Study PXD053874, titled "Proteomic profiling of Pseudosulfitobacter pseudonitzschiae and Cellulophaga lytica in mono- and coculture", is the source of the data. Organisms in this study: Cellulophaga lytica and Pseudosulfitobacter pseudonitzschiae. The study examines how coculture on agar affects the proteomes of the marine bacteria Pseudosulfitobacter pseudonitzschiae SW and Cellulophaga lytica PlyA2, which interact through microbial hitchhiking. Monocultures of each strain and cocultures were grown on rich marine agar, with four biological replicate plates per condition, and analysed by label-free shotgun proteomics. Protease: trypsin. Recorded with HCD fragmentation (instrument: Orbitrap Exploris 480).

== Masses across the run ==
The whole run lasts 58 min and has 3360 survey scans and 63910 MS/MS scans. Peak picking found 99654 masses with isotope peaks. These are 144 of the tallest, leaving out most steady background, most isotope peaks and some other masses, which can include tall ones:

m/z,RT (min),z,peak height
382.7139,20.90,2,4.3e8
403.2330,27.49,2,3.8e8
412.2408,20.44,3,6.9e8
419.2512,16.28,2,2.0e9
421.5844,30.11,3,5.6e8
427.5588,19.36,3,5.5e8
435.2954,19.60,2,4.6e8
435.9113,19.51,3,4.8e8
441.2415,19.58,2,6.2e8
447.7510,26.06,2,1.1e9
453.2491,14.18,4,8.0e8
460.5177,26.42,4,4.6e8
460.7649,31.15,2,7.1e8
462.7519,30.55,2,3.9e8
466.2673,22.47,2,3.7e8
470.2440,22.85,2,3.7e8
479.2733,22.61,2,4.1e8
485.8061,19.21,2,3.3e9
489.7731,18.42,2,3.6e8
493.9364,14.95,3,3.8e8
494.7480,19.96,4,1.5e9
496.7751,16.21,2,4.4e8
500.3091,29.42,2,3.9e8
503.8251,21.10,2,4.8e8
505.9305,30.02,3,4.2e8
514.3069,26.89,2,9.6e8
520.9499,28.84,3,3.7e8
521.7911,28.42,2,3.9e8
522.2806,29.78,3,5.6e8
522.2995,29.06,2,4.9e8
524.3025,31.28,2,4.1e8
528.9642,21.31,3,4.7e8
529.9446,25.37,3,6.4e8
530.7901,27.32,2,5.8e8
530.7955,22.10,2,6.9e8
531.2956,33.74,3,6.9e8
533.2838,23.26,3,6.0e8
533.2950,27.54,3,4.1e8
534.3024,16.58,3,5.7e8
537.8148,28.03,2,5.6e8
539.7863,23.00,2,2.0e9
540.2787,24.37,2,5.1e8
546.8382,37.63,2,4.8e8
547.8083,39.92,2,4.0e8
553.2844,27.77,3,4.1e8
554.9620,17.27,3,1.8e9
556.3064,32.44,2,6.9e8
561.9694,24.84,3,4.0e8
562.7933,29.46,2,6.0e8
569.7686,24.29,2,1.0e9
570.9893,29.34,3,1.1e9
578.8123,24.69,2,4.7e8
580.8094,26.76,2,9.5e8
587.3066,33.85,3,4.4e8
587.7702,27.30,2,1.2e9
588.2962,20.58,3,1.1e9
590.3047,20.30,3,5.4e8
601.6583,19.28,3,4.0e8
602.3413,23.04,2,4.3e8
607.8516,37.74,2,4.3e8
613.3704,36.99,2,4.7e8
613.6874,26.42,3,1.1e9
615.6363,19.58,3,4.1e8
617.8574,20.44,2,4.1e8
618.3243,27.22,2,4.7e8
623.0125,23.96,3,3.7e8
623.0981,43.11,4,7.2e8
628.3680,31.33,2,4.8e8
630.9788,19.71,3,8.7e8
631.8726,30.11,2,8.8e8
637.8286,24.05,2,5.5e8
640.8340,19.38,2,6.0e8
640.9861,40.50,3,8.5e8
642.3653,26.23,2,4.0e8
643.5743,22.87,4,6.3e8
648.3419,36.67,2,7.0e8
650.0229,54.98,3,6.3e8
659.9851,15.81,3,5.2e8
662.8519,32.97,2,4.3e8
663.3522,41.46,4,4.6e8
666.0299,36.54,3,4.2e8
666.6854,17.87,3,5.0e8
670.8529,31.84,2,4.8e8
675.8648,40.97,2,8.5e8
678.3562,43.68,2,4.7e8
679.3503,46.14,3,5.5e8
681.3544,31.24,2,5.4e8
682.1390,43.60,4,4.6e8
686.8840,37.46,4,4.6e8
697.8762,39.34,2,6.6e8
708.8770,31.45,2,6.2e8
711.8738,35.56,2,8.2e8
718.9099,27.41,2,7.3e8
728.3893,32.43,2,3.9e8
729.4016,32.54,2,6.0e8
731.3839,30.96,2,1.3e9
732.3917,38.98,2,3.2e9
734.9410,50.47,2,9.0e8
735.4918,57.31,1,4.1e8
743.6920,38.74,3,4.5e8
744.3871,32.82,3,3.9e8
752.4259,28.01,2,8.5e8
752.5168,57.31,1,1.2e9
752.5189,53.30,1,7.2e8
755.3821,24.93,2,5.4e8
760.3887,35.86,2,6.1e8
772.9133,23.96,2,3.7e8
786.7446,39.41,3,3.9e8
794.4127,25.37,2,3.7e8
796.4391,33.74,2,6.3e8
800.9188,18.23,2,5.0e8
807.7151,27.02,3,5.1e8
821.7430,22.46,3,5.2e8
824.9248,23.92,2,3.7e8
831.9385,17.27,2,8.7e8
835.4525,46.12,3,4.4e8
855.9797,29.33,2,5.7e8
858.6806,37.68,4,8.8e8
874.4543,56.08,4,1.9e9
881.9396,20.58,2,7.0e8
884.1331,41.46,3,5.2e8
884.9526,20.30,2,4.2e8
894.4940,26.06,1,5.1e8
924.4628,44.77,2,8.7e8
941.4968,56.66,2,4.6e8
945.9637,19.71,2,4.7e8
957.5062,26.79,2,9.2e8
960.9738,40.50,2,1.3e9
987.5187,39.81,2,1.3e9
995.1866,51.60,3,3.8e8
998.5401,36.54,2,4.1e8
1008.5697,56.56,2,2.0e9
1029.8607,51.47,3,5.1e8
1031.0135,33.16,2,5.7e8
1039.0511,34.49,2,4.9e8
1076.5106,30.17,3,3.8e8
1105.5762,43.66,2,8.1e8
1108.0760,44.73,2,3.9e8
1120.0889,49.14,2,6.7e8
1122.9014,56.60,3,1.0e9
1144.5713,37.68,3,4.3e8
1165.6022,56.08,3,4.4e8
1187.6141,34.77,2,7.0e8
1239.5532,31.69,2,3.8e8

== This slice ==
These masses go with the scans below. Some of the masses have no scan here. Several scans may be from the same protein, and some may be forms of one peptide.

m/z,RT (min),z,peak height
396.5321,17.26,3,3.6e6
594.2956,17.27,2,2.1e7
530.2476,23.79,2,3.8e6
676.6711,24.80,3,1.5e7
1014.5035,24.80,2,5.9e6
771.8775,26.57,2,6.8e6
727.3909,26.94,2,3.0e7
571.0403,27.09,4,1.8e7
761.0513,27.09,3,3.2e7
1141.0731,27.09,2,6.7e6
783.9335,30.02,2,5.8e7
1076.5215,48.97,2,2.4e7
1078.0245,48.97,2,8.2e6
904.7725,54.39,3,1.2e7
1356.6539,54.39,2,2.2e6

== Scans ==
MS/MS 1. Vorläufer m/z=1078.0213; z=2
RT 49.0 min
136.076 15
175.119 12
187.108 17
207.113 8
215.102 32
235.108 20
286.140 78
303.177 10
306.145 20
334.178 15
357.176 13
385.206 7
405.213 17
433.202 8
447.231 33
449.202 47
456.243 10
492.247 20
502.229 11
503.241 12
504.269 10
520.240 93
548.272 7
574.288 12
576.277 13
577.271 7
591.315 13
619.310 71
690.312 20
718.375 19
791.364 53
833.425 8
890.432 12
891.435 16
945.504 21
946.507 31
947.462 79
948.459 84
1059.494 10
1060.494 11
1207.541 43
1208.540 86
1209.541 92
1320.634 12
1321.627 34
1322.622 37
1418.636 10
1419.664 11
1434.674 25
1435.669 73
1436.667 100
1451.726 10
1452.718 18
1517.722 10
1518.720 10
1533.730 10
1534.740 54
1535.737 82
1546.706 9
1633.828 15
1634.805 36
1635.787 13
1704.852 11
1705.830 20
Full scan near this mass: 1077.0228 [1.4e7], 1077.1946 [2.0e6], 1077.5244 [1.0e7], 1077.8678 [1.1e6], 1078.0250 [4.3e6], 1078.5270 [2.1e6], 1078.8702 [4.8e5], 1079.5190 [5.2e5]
Rank 1: DVAYAVVNLMEGVTNEGSGAR with an M+3 precursor
Confidence in the match: 50%
Other possibilities: DVAYAVVN[Deamidated]LMEGVTNEGSGAR with an M+2 precursor, 40%
The extra dalton could be deamidation or an isotope peak.
Fragment assignments for the leading candidate: 175.119 is y1, 303.177 is y3, 447.231 is y5, 576.277 is y6, 690.312 is y7, 791.364 is y8, 890.432 is y9, 947.462 is y10, 1207.541 is y12, 1320.634 is y13, 1434.674 is y14, 1533.730 is y15, 215.102 is b2, 286.140 is b3, 449.202 is b4, 520.240 is b5, 619.310 is b6, 718.375 is b7, 945.504 is b9, 1705.830 is b16, 502.229 is b5-H2O, 187.108 is a2, 492.247 is a5, 591.315 is a6, 207.113 is AY-CO internal, 235.108 is AY internal, 306.145 is AYA internal, 334.178 is VAY internal, 405.213 is VAYA internal, 136.076 is Y immonium, 891.435 is y9 13C, 946.507 is b9 13C, 948.459 is y10 13C, 1208.540 is y12 13C, 1209.541 is y12 13C2, 1321.627 is y13 13C, 1322.622 is y13 13C2, 1435.669 is y14 13C, 1436.667 is y14 13C2, 1534.740 is y15 13C, 1535.737 is y15 13C2

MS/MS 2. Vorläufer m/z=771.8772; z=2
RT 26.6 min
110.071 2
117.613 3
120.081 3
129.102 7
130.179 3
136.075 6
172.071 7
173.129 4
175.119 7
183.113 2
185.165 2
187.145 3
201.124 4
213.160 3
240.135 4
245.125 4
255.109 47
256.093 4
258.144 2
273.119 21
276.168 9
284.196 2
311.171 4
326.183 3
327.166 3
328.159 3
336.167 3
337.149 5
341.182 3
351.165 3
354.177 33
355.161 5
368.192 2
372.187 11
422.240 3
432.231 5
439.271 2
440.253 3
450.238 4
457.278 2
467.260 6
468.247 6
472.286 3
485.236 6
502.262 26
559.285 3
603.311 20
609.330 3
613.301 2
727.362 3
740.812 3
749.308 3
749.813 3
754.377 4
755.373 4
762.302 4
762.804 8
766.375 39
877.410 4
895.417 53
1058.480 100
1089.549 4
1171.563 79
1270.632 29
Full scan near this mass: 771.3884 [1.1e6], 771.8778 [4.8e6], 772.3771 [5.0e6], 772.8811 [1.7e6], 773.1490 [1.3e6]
Rank 1: NGTVLYEYTPETR
Confidence in the match: 99%
Fragment assignments: 175.119 is y1, 276.168 is y2, 502.262 is y4, 603.311 is y5, 766.375 is y6, 895.417 is y7, 1058.480 is y8, 1171.563 is y9, 1270.632 is y10, 172.071 is b2, 273.119 is b3, 372.187 is b4, 485.236 is y4-NH3, 877.410 is y7-H2O, 255.109 is b3-H2O, 256.093 is b3-NH3, 354.177 is b4-H2O, 355.161 is b4-NH3, 467.260 is b5-H2O, 468.247 is b5-NH3, 245.125 is a3, 173.129 is TV-CO internal, 183.113 is TV-H2O internal, 185.165 is VL-CO internal, 201.124 is TV internal, 213.160 is VL internal, 240.135 is GTV-H2O internal, 258.144 is GTV internal, 136.075 is Y immonium

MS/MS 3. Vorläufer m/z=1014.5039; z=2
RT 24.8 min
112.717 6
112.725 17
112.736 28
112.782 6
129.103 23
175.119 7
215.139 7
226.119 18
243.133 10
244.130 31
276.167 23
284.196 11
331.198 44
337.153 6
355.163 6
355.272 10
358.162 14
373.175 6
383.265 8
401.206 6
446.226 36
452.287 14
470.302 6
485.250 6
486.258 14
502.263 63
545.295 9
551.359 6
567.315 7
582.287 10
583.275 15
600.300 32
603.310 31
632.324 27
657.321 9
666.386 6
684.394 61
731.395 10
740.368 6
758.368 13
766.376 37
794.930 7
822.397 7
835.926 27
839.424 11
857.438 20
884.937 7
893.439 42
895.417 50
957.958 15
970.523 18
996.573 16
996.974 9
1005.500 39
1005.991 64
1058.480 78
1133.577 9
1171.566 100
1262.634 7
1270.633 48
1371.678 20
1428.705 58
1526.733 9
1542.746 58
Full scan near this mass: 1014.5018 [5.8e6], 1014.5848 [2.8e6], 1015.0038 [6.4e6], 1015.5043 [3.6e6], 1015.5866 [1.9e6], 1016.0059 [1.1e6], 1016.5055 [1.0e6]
Against scan 2, the neutral mass is about 485.25 Da heavier. Shared peaks include that scan's y2, y4, y5, y6, y7, y8, y9 and y10. Moved by the same mass: scan 2's b2 to 657.321 (b6 here), b3 to 758.368 (b7 here), b4 to 857.438 (b8 here).
Rank 1: IEDKNGTVLYEYTPETR
Confidence in the match: 99%
Fragment assignments: 175.119 is y1, 276.167 is y2, 502.263 is y4, 603.310 is y5, 766.376 is y6, 895.417 is y7, 1058.480 is y8, 1171.566 is y9, 1270.633 is y10, 1371.678 is y11, 1428.705 is y12, 1542.746 is y13, 835.926 is y14(2+), 893.439 is y15(2+), 957.958 is y16(2+), 243.133 is b2, 358.162 is b3, 486.258 is b4, 600.300 is b5, 657.321 is b6, 758.368 is b7, 857.438 is b8, 970.523 is b9, 1133.577 is b10, 1262.634 is b11, 1526.733 is b13, 582.287 is b5-H2O, 583.275 is b5-NH3, 839.424 is b8-H2O, 215.139 is a2, 1005.500 is parent-H2O(2+), 1005.991 is parent-NH3(2+), 244.130 is DK internal, 355.163 is EDK-H2O internal, 373.175 is EDK internal

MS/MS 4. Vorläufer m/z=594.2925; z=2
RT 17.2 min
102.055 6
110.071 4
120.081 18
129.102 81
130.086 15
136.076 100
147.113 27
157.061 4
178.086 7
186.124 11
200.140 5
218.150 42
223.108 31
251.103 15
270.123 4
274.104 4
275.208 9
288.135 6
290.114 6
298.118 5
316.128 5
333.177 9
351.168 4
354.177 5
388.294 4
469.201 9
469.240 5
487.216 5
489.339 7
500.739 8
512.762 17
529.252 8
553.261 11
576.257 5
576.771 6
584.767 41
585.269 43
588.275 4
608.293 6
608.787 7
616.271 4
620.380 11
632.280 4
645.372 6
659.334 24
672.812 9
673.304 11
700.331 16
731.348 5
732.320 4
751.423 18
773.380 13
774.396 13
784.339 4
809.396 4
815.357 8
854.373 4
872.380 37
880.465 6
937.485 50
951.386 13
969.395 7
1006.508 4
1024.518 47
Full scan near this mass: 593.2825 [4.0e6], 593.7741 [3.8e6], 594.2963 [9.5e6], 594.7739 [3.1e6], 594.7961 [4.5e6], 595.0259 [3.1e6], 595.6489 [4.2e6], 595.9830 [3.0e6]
Rank 1: YSGEMMTLKK
Confidence in the match: 99%
Fragment assignments: 147.113 is y1, 275.208 is y2, 388.294 is y3, 489.339 is y4, 620.380 is y5, 751.423 is y6, 880.465 is y7, 937.485 is y8, 1024.518 is y9, 512.762 is y9(2+), 251.103 is b2, 129.102 is y1-H2O, 130.086 is y1-NH3, 1006.508 is y9-H2O, 290.114 is b3-H2O, 223.108 is a2, 274.104 is SGE internal, 102.055 is E immonium, 136.076 is Y immonium

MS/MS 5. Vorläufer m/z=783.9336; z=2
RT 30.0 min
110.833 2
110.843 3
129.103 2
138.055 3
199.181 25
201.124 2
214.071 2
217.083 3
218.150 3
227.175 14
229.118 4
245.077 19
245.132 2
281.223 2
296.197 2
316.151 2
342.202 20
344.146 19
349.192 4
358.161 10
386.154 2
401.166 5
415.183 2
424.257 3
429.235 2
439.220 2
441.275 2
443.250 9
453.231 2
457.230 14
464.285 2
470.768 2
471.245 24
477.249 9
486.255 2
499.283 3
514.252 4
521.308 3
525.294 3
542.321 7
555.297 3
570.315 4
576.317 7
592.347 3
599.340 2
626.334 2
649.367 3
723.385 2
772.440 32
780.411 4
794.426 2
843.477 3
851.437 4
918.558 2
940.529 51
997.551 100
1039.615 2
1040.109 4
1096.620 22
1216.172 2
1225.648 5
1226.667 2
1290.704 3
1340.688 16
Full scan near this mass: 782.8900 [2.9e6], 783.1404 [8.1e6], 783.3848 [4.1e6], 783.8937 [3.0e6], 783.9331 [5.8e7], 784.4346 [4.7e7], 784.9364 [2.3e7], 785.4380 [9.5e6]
Rank 1: LIDEVGPAPVVQMAK
Confidence in the match: 99%
Fragment assignments: 218.150 is y2, 349.192 is y3, 477.249 is y4, 576.317 is y5, 772.440 is y7, 843.477 is y8, 940.529 is y9, 470.768 is y9(2+), 997.551 is y10, 499.283 is y10(2+), 1096.620 is y11, 1340.688 is y13, 227.175 is b2, 342.202 is b3, 471.245 is b4, 570.315 is b5, 129.103 is y1-H2O, 201.124 is y2-NH3, 453.231 is b4-H2O, 199.181 is a2, 443.250 is a4, 542.321 is a5, 217.083 is DE-CO internal, 229.118 is ID internal, 245.077 is DE internal, 296.197 is PVV internal, 344.146 is DEV internal, 358.161 is IDE internal, 401.166 is DEVG internal, 424.257 is PVVQ internal, 457.230 is IDEV internal, 464.285 is PAPVV internal, 555.297 is PVVQM internal, 592.347 is PAPVVQ internal, 626.334 is PVVQMA internal

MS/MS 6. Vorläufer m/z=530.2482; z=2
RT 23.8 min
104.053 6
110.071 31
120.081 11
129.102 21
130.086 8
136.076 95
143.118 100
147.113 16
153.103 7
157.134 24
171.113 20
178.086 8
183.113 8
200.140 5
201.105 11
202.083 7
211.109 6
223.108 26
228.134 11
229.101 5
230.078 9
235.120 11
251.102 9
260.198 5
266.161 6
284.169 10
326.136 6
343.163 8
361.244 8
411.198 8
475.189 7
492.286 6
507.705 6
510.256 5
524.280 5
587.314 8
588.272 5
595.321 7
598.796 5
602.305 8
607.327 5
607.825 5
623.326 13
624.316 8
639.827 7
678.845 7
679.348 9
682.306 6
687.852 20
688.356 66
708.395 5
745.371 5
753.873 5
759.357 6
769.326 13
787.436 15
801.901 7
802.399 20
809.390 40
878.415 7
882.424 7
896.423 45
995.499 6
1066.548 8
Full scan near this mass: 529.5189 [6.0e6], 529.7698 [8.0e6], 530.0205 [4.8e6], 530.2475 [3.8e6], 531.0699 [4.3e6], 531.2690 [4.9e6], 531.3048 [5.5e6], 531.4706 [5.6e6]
Relative to scan 4, this peptide measures about 128.09 Da lighter. The peaks in common include that scan's b2 and y1. Moved by the same mass: that scan's y3 to 260.198 (y2 here), y4 to 361.244 (y3 here), y5 to 492.286 (y4 here), y6 to 623.326 (y5 here), y8 to 809.390 (y7 here).
Rank 1: YSGEMMTLK
Confidence in the match: 99%
Fragment assignments: 147.113 is y1, 260.198 is y2, 361.244 is y3, 492.286 is y4, 623.326 is y5, 809.390 is y7, 896.423 is y8, 251.102 is b2, 129.102 is y1-H2O, 130.086 is y1-NH3, 878.415 is y8-H2O, 223.108 is a2, 104.053 is M immonium, 136.076 is Y immonium

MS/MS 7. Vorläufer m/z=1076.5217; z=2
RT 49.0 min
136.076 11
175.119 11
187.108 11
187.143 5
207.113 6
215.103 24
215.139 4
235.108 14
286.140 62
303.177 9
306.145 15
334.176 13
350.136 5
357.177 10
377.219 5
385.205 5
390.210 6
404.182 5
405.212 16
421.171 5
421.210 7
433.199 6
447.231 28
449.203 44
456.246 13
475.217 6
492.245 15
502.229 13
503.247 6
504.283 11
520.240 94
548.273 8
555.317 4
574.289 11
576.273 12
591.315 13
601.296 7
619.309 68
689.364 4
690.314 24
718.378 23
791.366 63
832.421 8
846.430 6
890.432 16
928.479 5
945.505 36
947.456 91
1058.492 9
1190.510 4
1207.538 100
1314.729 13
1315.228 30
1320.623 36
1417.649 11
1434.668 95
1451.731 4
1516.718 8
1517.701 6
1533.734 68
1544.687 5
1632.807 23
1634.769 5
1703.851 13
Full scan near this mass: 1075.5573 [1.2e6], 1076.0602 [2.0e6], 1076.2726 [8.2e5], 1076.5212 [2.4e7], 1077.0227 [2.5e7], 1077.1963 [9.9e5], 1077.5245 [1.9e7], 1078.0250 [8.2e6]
Rank 1: DVAYAVVNLMEGVTNEGSGAR
Confidence in the match: 99%
Fragment assignments: 175.119 is y1, 303.177 is y3, 390.210 is y4, 447.231 is y5, 576.273 is y6, 690.314 is y7, 791.366 is y8, 890.432 is y9, 947.456 is y10, 1207.538 is y12, 1320.623 is y13, 1434.668 is y14, 1533.734 is y15, 1632.807 is y16, 1703.851 is y17, 215.103 is b2, 286.140 is b3, 449.203 is b4, 520.240 is b5, 619.309 is b6, 718.378 is b7, 832.421 is b8, 945.505 is b9, 1058.492 is y11-H2O, 1190.510 is y12-NH3, 1417.649 is y14-NH3, 1516.718 is y15-NH3, 502.229 is b5-H2O, 601.296 is b6-H2O, 928.479 is b9-NH3, 187.108 is a2, 421.210 is a4, 492.245 is a5, 591.315 is a6, 207.113 is AY-CO internal, 235.108 is AY internal, 306.145 is AYA internal, 334.176 is VAY internal, 405.212 is VAYA internal, 136.076 is Y immonium

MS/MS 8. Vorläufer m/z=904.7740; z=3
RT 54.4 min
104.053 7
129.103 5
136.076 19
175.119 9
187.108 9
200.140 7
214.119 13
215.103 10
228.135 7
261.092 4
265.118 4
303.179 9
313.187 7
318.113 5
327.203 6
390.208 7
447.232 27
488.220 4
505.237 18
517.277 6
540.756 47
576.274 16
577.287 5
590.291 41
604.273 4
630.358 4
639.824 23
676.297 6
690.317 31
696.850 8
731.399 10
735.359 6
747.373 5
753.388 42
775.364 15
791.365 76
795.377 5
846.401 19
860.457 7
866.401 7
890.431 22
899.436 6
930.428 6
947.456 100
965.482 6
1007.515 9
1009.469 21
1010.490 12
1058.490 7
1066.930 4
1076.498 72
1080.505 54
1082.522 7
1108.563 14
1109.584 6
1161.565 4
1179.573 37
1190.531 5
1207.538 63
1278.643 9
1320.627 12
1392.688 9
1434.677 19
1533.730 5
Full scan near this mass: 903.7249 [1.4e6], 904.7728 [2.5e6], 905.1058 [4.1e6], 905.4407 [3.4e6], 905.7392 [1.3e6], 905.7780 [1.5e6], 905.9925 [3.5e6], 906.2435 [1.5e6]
Relative to scan 7, this peptide measures about 560.27 Da heavier. Recurring here: that scan's y7, y8, y9, y10, y12, y13, y14 and y15. Moved by the same mass: scan 7's b3 to 846.401 (b8 here), b4 to 1009.469 (b9 here), b5 to 1080.505 (b10 here), b6 to 1179.573 (b11 here), b7 to 1278.643 (b12 here).
Rank 1: DVMSKDVAYAVVNLMEGVTNEGSGAR
Confidence in the match: 99%
Fragment assignments: 175.119 is y1, 303.179 is y3, 390.208 is y4, 447.232 is y5, 576.274 is y6, 690.317 is y7, 791.365 is y8, 890.431 is y9, 947.456 is y10, 1076.498 is y11, 1207.538 is y12, 604.273 is y12(2+), 1320.627 is y13, 1434.677 is y14, 1533.730 is y15, 215.103 is b2, 676.297 is b6, 775.364 is b7, 846.401 is b8, 1009.469 is b9, 505.237 is b9(2+), 1080.505 is b10, 540.756 is b10(2+), 1179.573 is b11, 590.291 is b11(2+), 1278.643 is b12, 639.824 is b12(2+), 1392.688 is b13, 696.850 is b13(2+), 753.388 is b14(2+), 930.428 is y10-NH3, 1058.490 is y11-H2O, 1010.490 is y20-NH3(2+), 1161.565 is b11-H2O, 187.108 is a2, 747.373 is a7, 200.140 is NL-CO internal, 214.119 is VN internal, 228.135 is NL internal, 261.092 is ME internal, 313.187 is VVN internal, 318.113 is MEG internal, 327.203 is VNL internal, 488.220 is NLME internal, 104.053 is M immonium, 136.076 is Y immonium

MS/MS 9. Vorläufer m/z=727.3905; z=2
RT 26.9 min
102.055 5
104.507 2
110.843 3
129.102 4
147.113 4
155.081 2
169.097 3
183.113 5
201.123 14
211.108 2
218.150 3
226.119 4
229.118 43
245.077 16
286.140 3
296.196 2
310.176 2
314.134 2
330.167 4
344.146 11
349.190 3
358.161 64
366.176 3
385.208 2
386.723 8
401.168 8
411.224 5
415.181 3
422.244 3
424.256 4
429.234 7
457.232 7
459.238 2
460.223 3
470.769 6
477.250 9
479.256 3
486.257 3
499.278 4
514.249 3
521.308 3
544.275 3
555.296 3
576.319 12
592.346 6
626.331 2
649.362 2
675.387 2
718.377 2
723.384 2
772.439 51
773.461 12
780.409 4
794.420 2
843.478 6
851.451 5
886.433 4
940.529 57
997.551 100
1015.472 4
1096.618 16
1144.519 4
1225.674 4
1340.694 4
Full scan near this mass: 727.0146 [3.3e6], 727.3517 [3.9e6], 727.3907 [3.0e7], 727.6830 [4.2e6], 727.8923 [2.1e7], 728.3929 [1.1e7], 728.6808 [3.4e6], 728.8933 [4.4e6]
Relative to scan 5, this peptide measures about 113.09 Da lighter. The peaks in common include scan 5's y7, y8, y9, y9(2+), y10, y10(2+), y11 and y13. Moved by the same mass: scan 5's b3 to 229.118 (b2 here), b4 to 358.161 (b3 here), b5 to 457.232 (b4 here).
Rank 1: IDEVGPAPVVQMAK
Confidence in the match: 99%
Fragment assignments: 147.113 is y1, 218.150 is y2, 349.190 is y3, 477.250 is y4, 576.319 is y5, 675.387 is y6, 772.439 is y7, 386.723 is y7(2+), 843.478 is y8, 422.244 is y8(2+), 940.529 is y9, 470.769 is y9(2+), 997.551 is y10, 499.278 is y10(2+), 1096.618 is y11, 1225.674 is y12, 1340.694 is y13, 229.118 is b2, 358.161 is b3, 457.232 is b4, 514.249 is b5, 129.102 is y1-H2O, 459.238 is y4-H2O, 460.223 is y4-NH3, 211.108 is b2-H2O, 201.123 is a2, 330.167 is a3, 429.234 is a4, 486.257 is a5, 718.377 is parent-H2O(2+), 155.081 is GP internal, 169.097 is PA internal, 226.119 is GPA internal, 245.077 is DE internal, 286.140 is EVG internal, 296.196 is PVV internal, 344.146 is DEV internal, 401.168 is DEVG internal, 424.256 is PVVQ internal, 555.296 is PVVQM internal, 592.346 is PAPVVQ internal, 626.331 is PVVQMA internal, 102.055 is E immonium

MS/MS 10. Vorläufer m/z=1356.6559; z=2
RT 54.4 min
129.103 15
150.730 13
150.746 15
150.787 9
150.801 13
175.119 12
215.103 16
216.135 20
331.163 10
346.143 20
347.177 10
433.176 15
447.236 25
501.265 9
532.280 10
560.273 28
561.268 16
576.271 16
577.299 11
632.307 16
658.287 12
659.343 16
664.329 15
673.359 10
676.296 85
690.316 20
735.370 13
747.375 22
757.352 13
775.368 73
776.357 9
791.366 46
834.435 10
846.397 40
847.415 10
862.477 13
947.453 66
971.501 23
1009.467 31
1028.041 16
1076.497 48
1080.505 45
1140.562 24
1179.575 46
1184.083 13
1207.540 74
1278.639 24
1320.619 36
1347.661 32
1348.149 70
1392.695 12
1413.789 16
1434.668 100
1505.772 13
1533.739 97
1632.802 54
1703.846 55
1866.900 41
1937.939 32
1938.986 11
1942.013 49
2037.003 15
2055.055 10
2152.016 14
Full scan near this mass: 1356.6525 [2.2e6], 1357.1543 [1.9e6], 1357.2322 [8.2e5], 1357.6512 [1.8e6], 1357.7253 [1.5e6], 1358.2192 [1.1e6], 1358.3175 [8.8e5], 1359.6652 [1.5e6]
Same neutral mass as scan 8, in a different charge state and at about the same time. The peaks in common include scan 8's y7, y8, y10, y11, y12, y13, y14 and y15.
Rank 1: DVMSKDVAYAVVNLMEGVTNEGSGAR
Confidence in the match: 99%
Fragment assignments: 175.119 is y1, 447.236 is y5, 576.271 is y6, 690.316 is y7, 791.366 is y8, 947.453 is y10, 1076.497 is y11, 1207.540 is y12, 1320.619 is y13, 1434.668 is y14, 1533.739 is y15, 1632.802 is y16, 1703.846 is y17, 1866.900 is y18, 1937.939 is y19, 2037.003 is y20, 2152.016 is y21, 1140.562 is y22(2+), 1184.083 is y23(2+), 215.103 is b2, 346.143 is b3, 433.176 is b4, 561.268 is b5, 676.296 is b6, 775.368 is b7, 846.397 is b8, 1009.467 is b9, 1080.505 is b10, 1179.575 is b11, 1278.639 is b12, 1392.695 is b13, 1505.772 is b14, 658.287 is b6-H2O, 757.352 is b7-H2O, 747.375 is a7, 1347.661 is parent-H2O(2+), 1348.149 is parent-NH3(2+), 216.135 is SK internal, 331.163 is SKD internal, 347.177 is MSK internal

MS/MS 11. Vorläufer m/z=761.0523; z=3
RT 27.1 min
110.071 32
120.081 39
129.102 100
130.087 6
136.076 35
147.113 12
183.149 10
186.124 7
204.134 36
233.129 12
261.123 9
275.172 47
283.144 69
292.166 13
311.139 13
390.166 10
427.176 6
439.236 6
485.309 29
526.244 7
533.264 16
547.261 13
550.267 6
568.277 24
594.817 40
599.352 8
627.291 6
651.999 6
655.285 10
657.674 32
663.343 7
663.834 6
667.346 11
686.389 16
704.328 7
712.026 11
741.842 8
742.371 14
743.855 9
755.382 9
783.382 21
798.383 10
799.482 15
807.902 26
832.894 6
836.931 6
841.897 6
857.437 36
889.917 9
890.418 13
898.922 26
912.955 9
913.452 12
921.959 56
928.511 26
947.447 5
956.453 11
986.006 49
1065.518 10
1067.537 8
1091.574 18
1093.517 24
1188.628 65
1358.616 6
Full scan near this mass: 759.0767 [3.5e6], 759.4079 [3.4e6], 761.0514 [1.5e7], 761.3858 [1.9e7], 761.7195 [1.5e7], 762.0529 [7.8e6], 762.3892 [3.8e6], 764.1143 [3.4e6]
Rank 1: FYKEVMTGHPYELSNPIAGK
Confidence in the match: 99%
Fragment assignments: 147.113 is y1, 204.134 is y2, 275.172 is y3, 485.309 is y5, 599.352 is y6, 686.389 is y7, 928.511 is y9, 1091.574 is y10, 1188.628 is y11, 594.817 is y11(2+), 663.343 is y12(2+), 807.902 is y15(2+), 857.437 is y16(2+), 921.959 is y17(2+), 986.006 is y18(2+), 657.674 is y18(3+), 1067.537 is y19(2+), 712.026 is y19(3+), 311.139 is b2, 439.236 is b3, 568.277 is b4, 667.346 is b5, 798.383 is b6, 956.453 is b8, 1093.517 is b9, 547.261 is b9(2+), 741.842 is b12(2+), 841.897 is b14(2+), 898.922 is b15(2+), 947.447 is b16(2+), 129.102 is y1-H2O, 130.087 is y1-NH3, 186.124 is y2-H2O, 912.955 is y17-H2O(2+), 913.452 is y17-NH3(2+), 550.267 is b4-H2O, 832.894 is b14-H2O(2+), 889.917 is b15-H2O(2+), 283.144 is a2, 1065.518 is a9, 233.129 is PY-CO internal, 261.123 is PY internal, 292.166 is YK internal, 390.166 is PYE internal, 427.176 is MTGH internal, 704.328 is PYELSN internal, 110.071 is H immonium, 120.081 is F immonium, 136.076 is Y immonium, 890.418 is b15-H2O(2+) 13C

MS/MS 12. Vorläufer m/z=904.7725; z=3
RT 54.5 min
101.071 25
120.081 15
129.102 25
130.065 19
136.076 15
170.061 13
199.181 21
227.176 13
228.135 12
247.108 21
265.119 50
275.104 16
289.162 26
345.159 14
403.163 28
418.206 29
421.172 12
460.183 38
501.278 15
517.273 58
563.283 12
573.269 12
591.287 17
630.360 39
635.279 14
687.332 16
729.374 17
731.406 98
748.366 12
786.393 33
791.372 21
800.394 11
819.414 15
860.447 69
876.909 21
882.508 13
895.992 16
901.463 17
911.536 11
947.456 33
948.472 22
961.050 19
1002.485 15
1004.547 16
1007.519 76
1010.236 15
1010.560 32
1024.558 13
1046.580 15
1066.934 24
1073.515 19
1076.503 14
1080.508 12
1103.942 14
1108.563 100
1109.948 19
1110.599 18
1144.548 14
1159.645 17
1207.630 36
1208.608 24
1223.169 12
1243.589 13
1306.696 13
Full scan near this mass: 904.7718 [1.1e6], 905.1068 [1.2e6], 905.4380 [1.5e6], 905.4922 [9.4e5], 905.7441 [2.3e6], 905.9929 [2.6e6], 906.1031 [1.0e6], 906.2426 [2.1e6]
The same neutral mass as scan 10, in a different charge state and at about the same time. Recurring here: that scan's b10, y8, y10 and y11.
Rank 1: DVMSKDVAYAVVNLMEGVTNEGSGAR
Confidence in the match: 60%
Fragment assignments: 791.372 is y8, 947.456 is y10, 1076.503 is y11, 1080.508 is b10, 136.076 is Y immonium

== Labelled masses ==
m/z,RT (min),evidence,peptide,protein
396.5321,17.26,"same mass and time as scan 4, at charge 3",YSGEMMTLKK,Peptidoglycan glycosyltransferase (F0RHX6)
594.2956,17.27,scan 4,YSGEMMTLKK,Peptidoglycan glycosyltransferase (F0RHX6)
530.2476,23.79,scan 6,YSGEMMTLK,Peptidoglycan glycosyltransferase (F0RHX6)
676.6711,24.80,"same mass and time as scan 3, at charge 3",IEDKNGTVLYEYTPETR,Peptidoglycan glycosyltransferase (F0RHX6)
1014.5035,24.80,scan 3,IEDKNGTVLYEYTPETR,Peptidoglycan glycosyltransferase (F0RHX6)
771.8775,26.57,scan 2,NGTVLYEYTPETR,Peptidoglycan glycosyltransferase (F0RHX6)
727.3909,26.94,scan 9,IDEVGPAPVVQMAK,Peptidoglycan glycosyltransferase (F0RHX6)
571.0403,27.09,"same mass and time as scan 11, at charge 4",FYKEVMTGHPYELSNPIAGK,Peptidoglycan glycosyltransferase (F0RHX6)
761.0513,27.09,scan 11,FYKEVMTGHPYELSNPIAGK,Peptidoglycan glycosyltransferase (F0RHX6)
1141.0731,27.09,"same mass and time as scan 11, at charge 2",FYKEVMTGHPYELSNPIAGK,Peptidoglycan glycosyltransferase (F0RHX6)
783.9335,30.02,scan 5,LIDEVGPAPVVQMAK,Peptidoglycan glycosyltransferase (F0RHX6)
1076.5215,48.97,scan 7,DVAYAVVNLMEGVTNEGSGAR,Peptidoglycan glycosyltransferase (F0RHX6)
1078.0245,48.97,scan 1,DVAYAVVNLMEGVTNEGSGAR with an M+3 precursor (uncertain),Peptidoglycan glycosyltransferase (F0RHX6)
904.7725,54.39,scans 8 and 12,DVMSKDVAYAVVNLMEGVTNEGSGAR,Peptidoglycan glycosyltransferase (F0RHX6)
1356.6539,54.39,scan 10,DVMSKDVAYAVVNLMEGVTNEGSGAR,Peptidoglycan glycosyltransferase (F0RHX6)

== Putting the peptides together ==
- Scans 1, 2, 3, 4, 5, 6, 7, 8, 9, 10 and 11: 9 peptides of Peptidoglycan glycosyltransferase (Celly_1413, F0RHX6). These scans cover residues 521-530, 543-557, 605-647 and 657-676 of its 780 residues. Scan 12 may belong here too.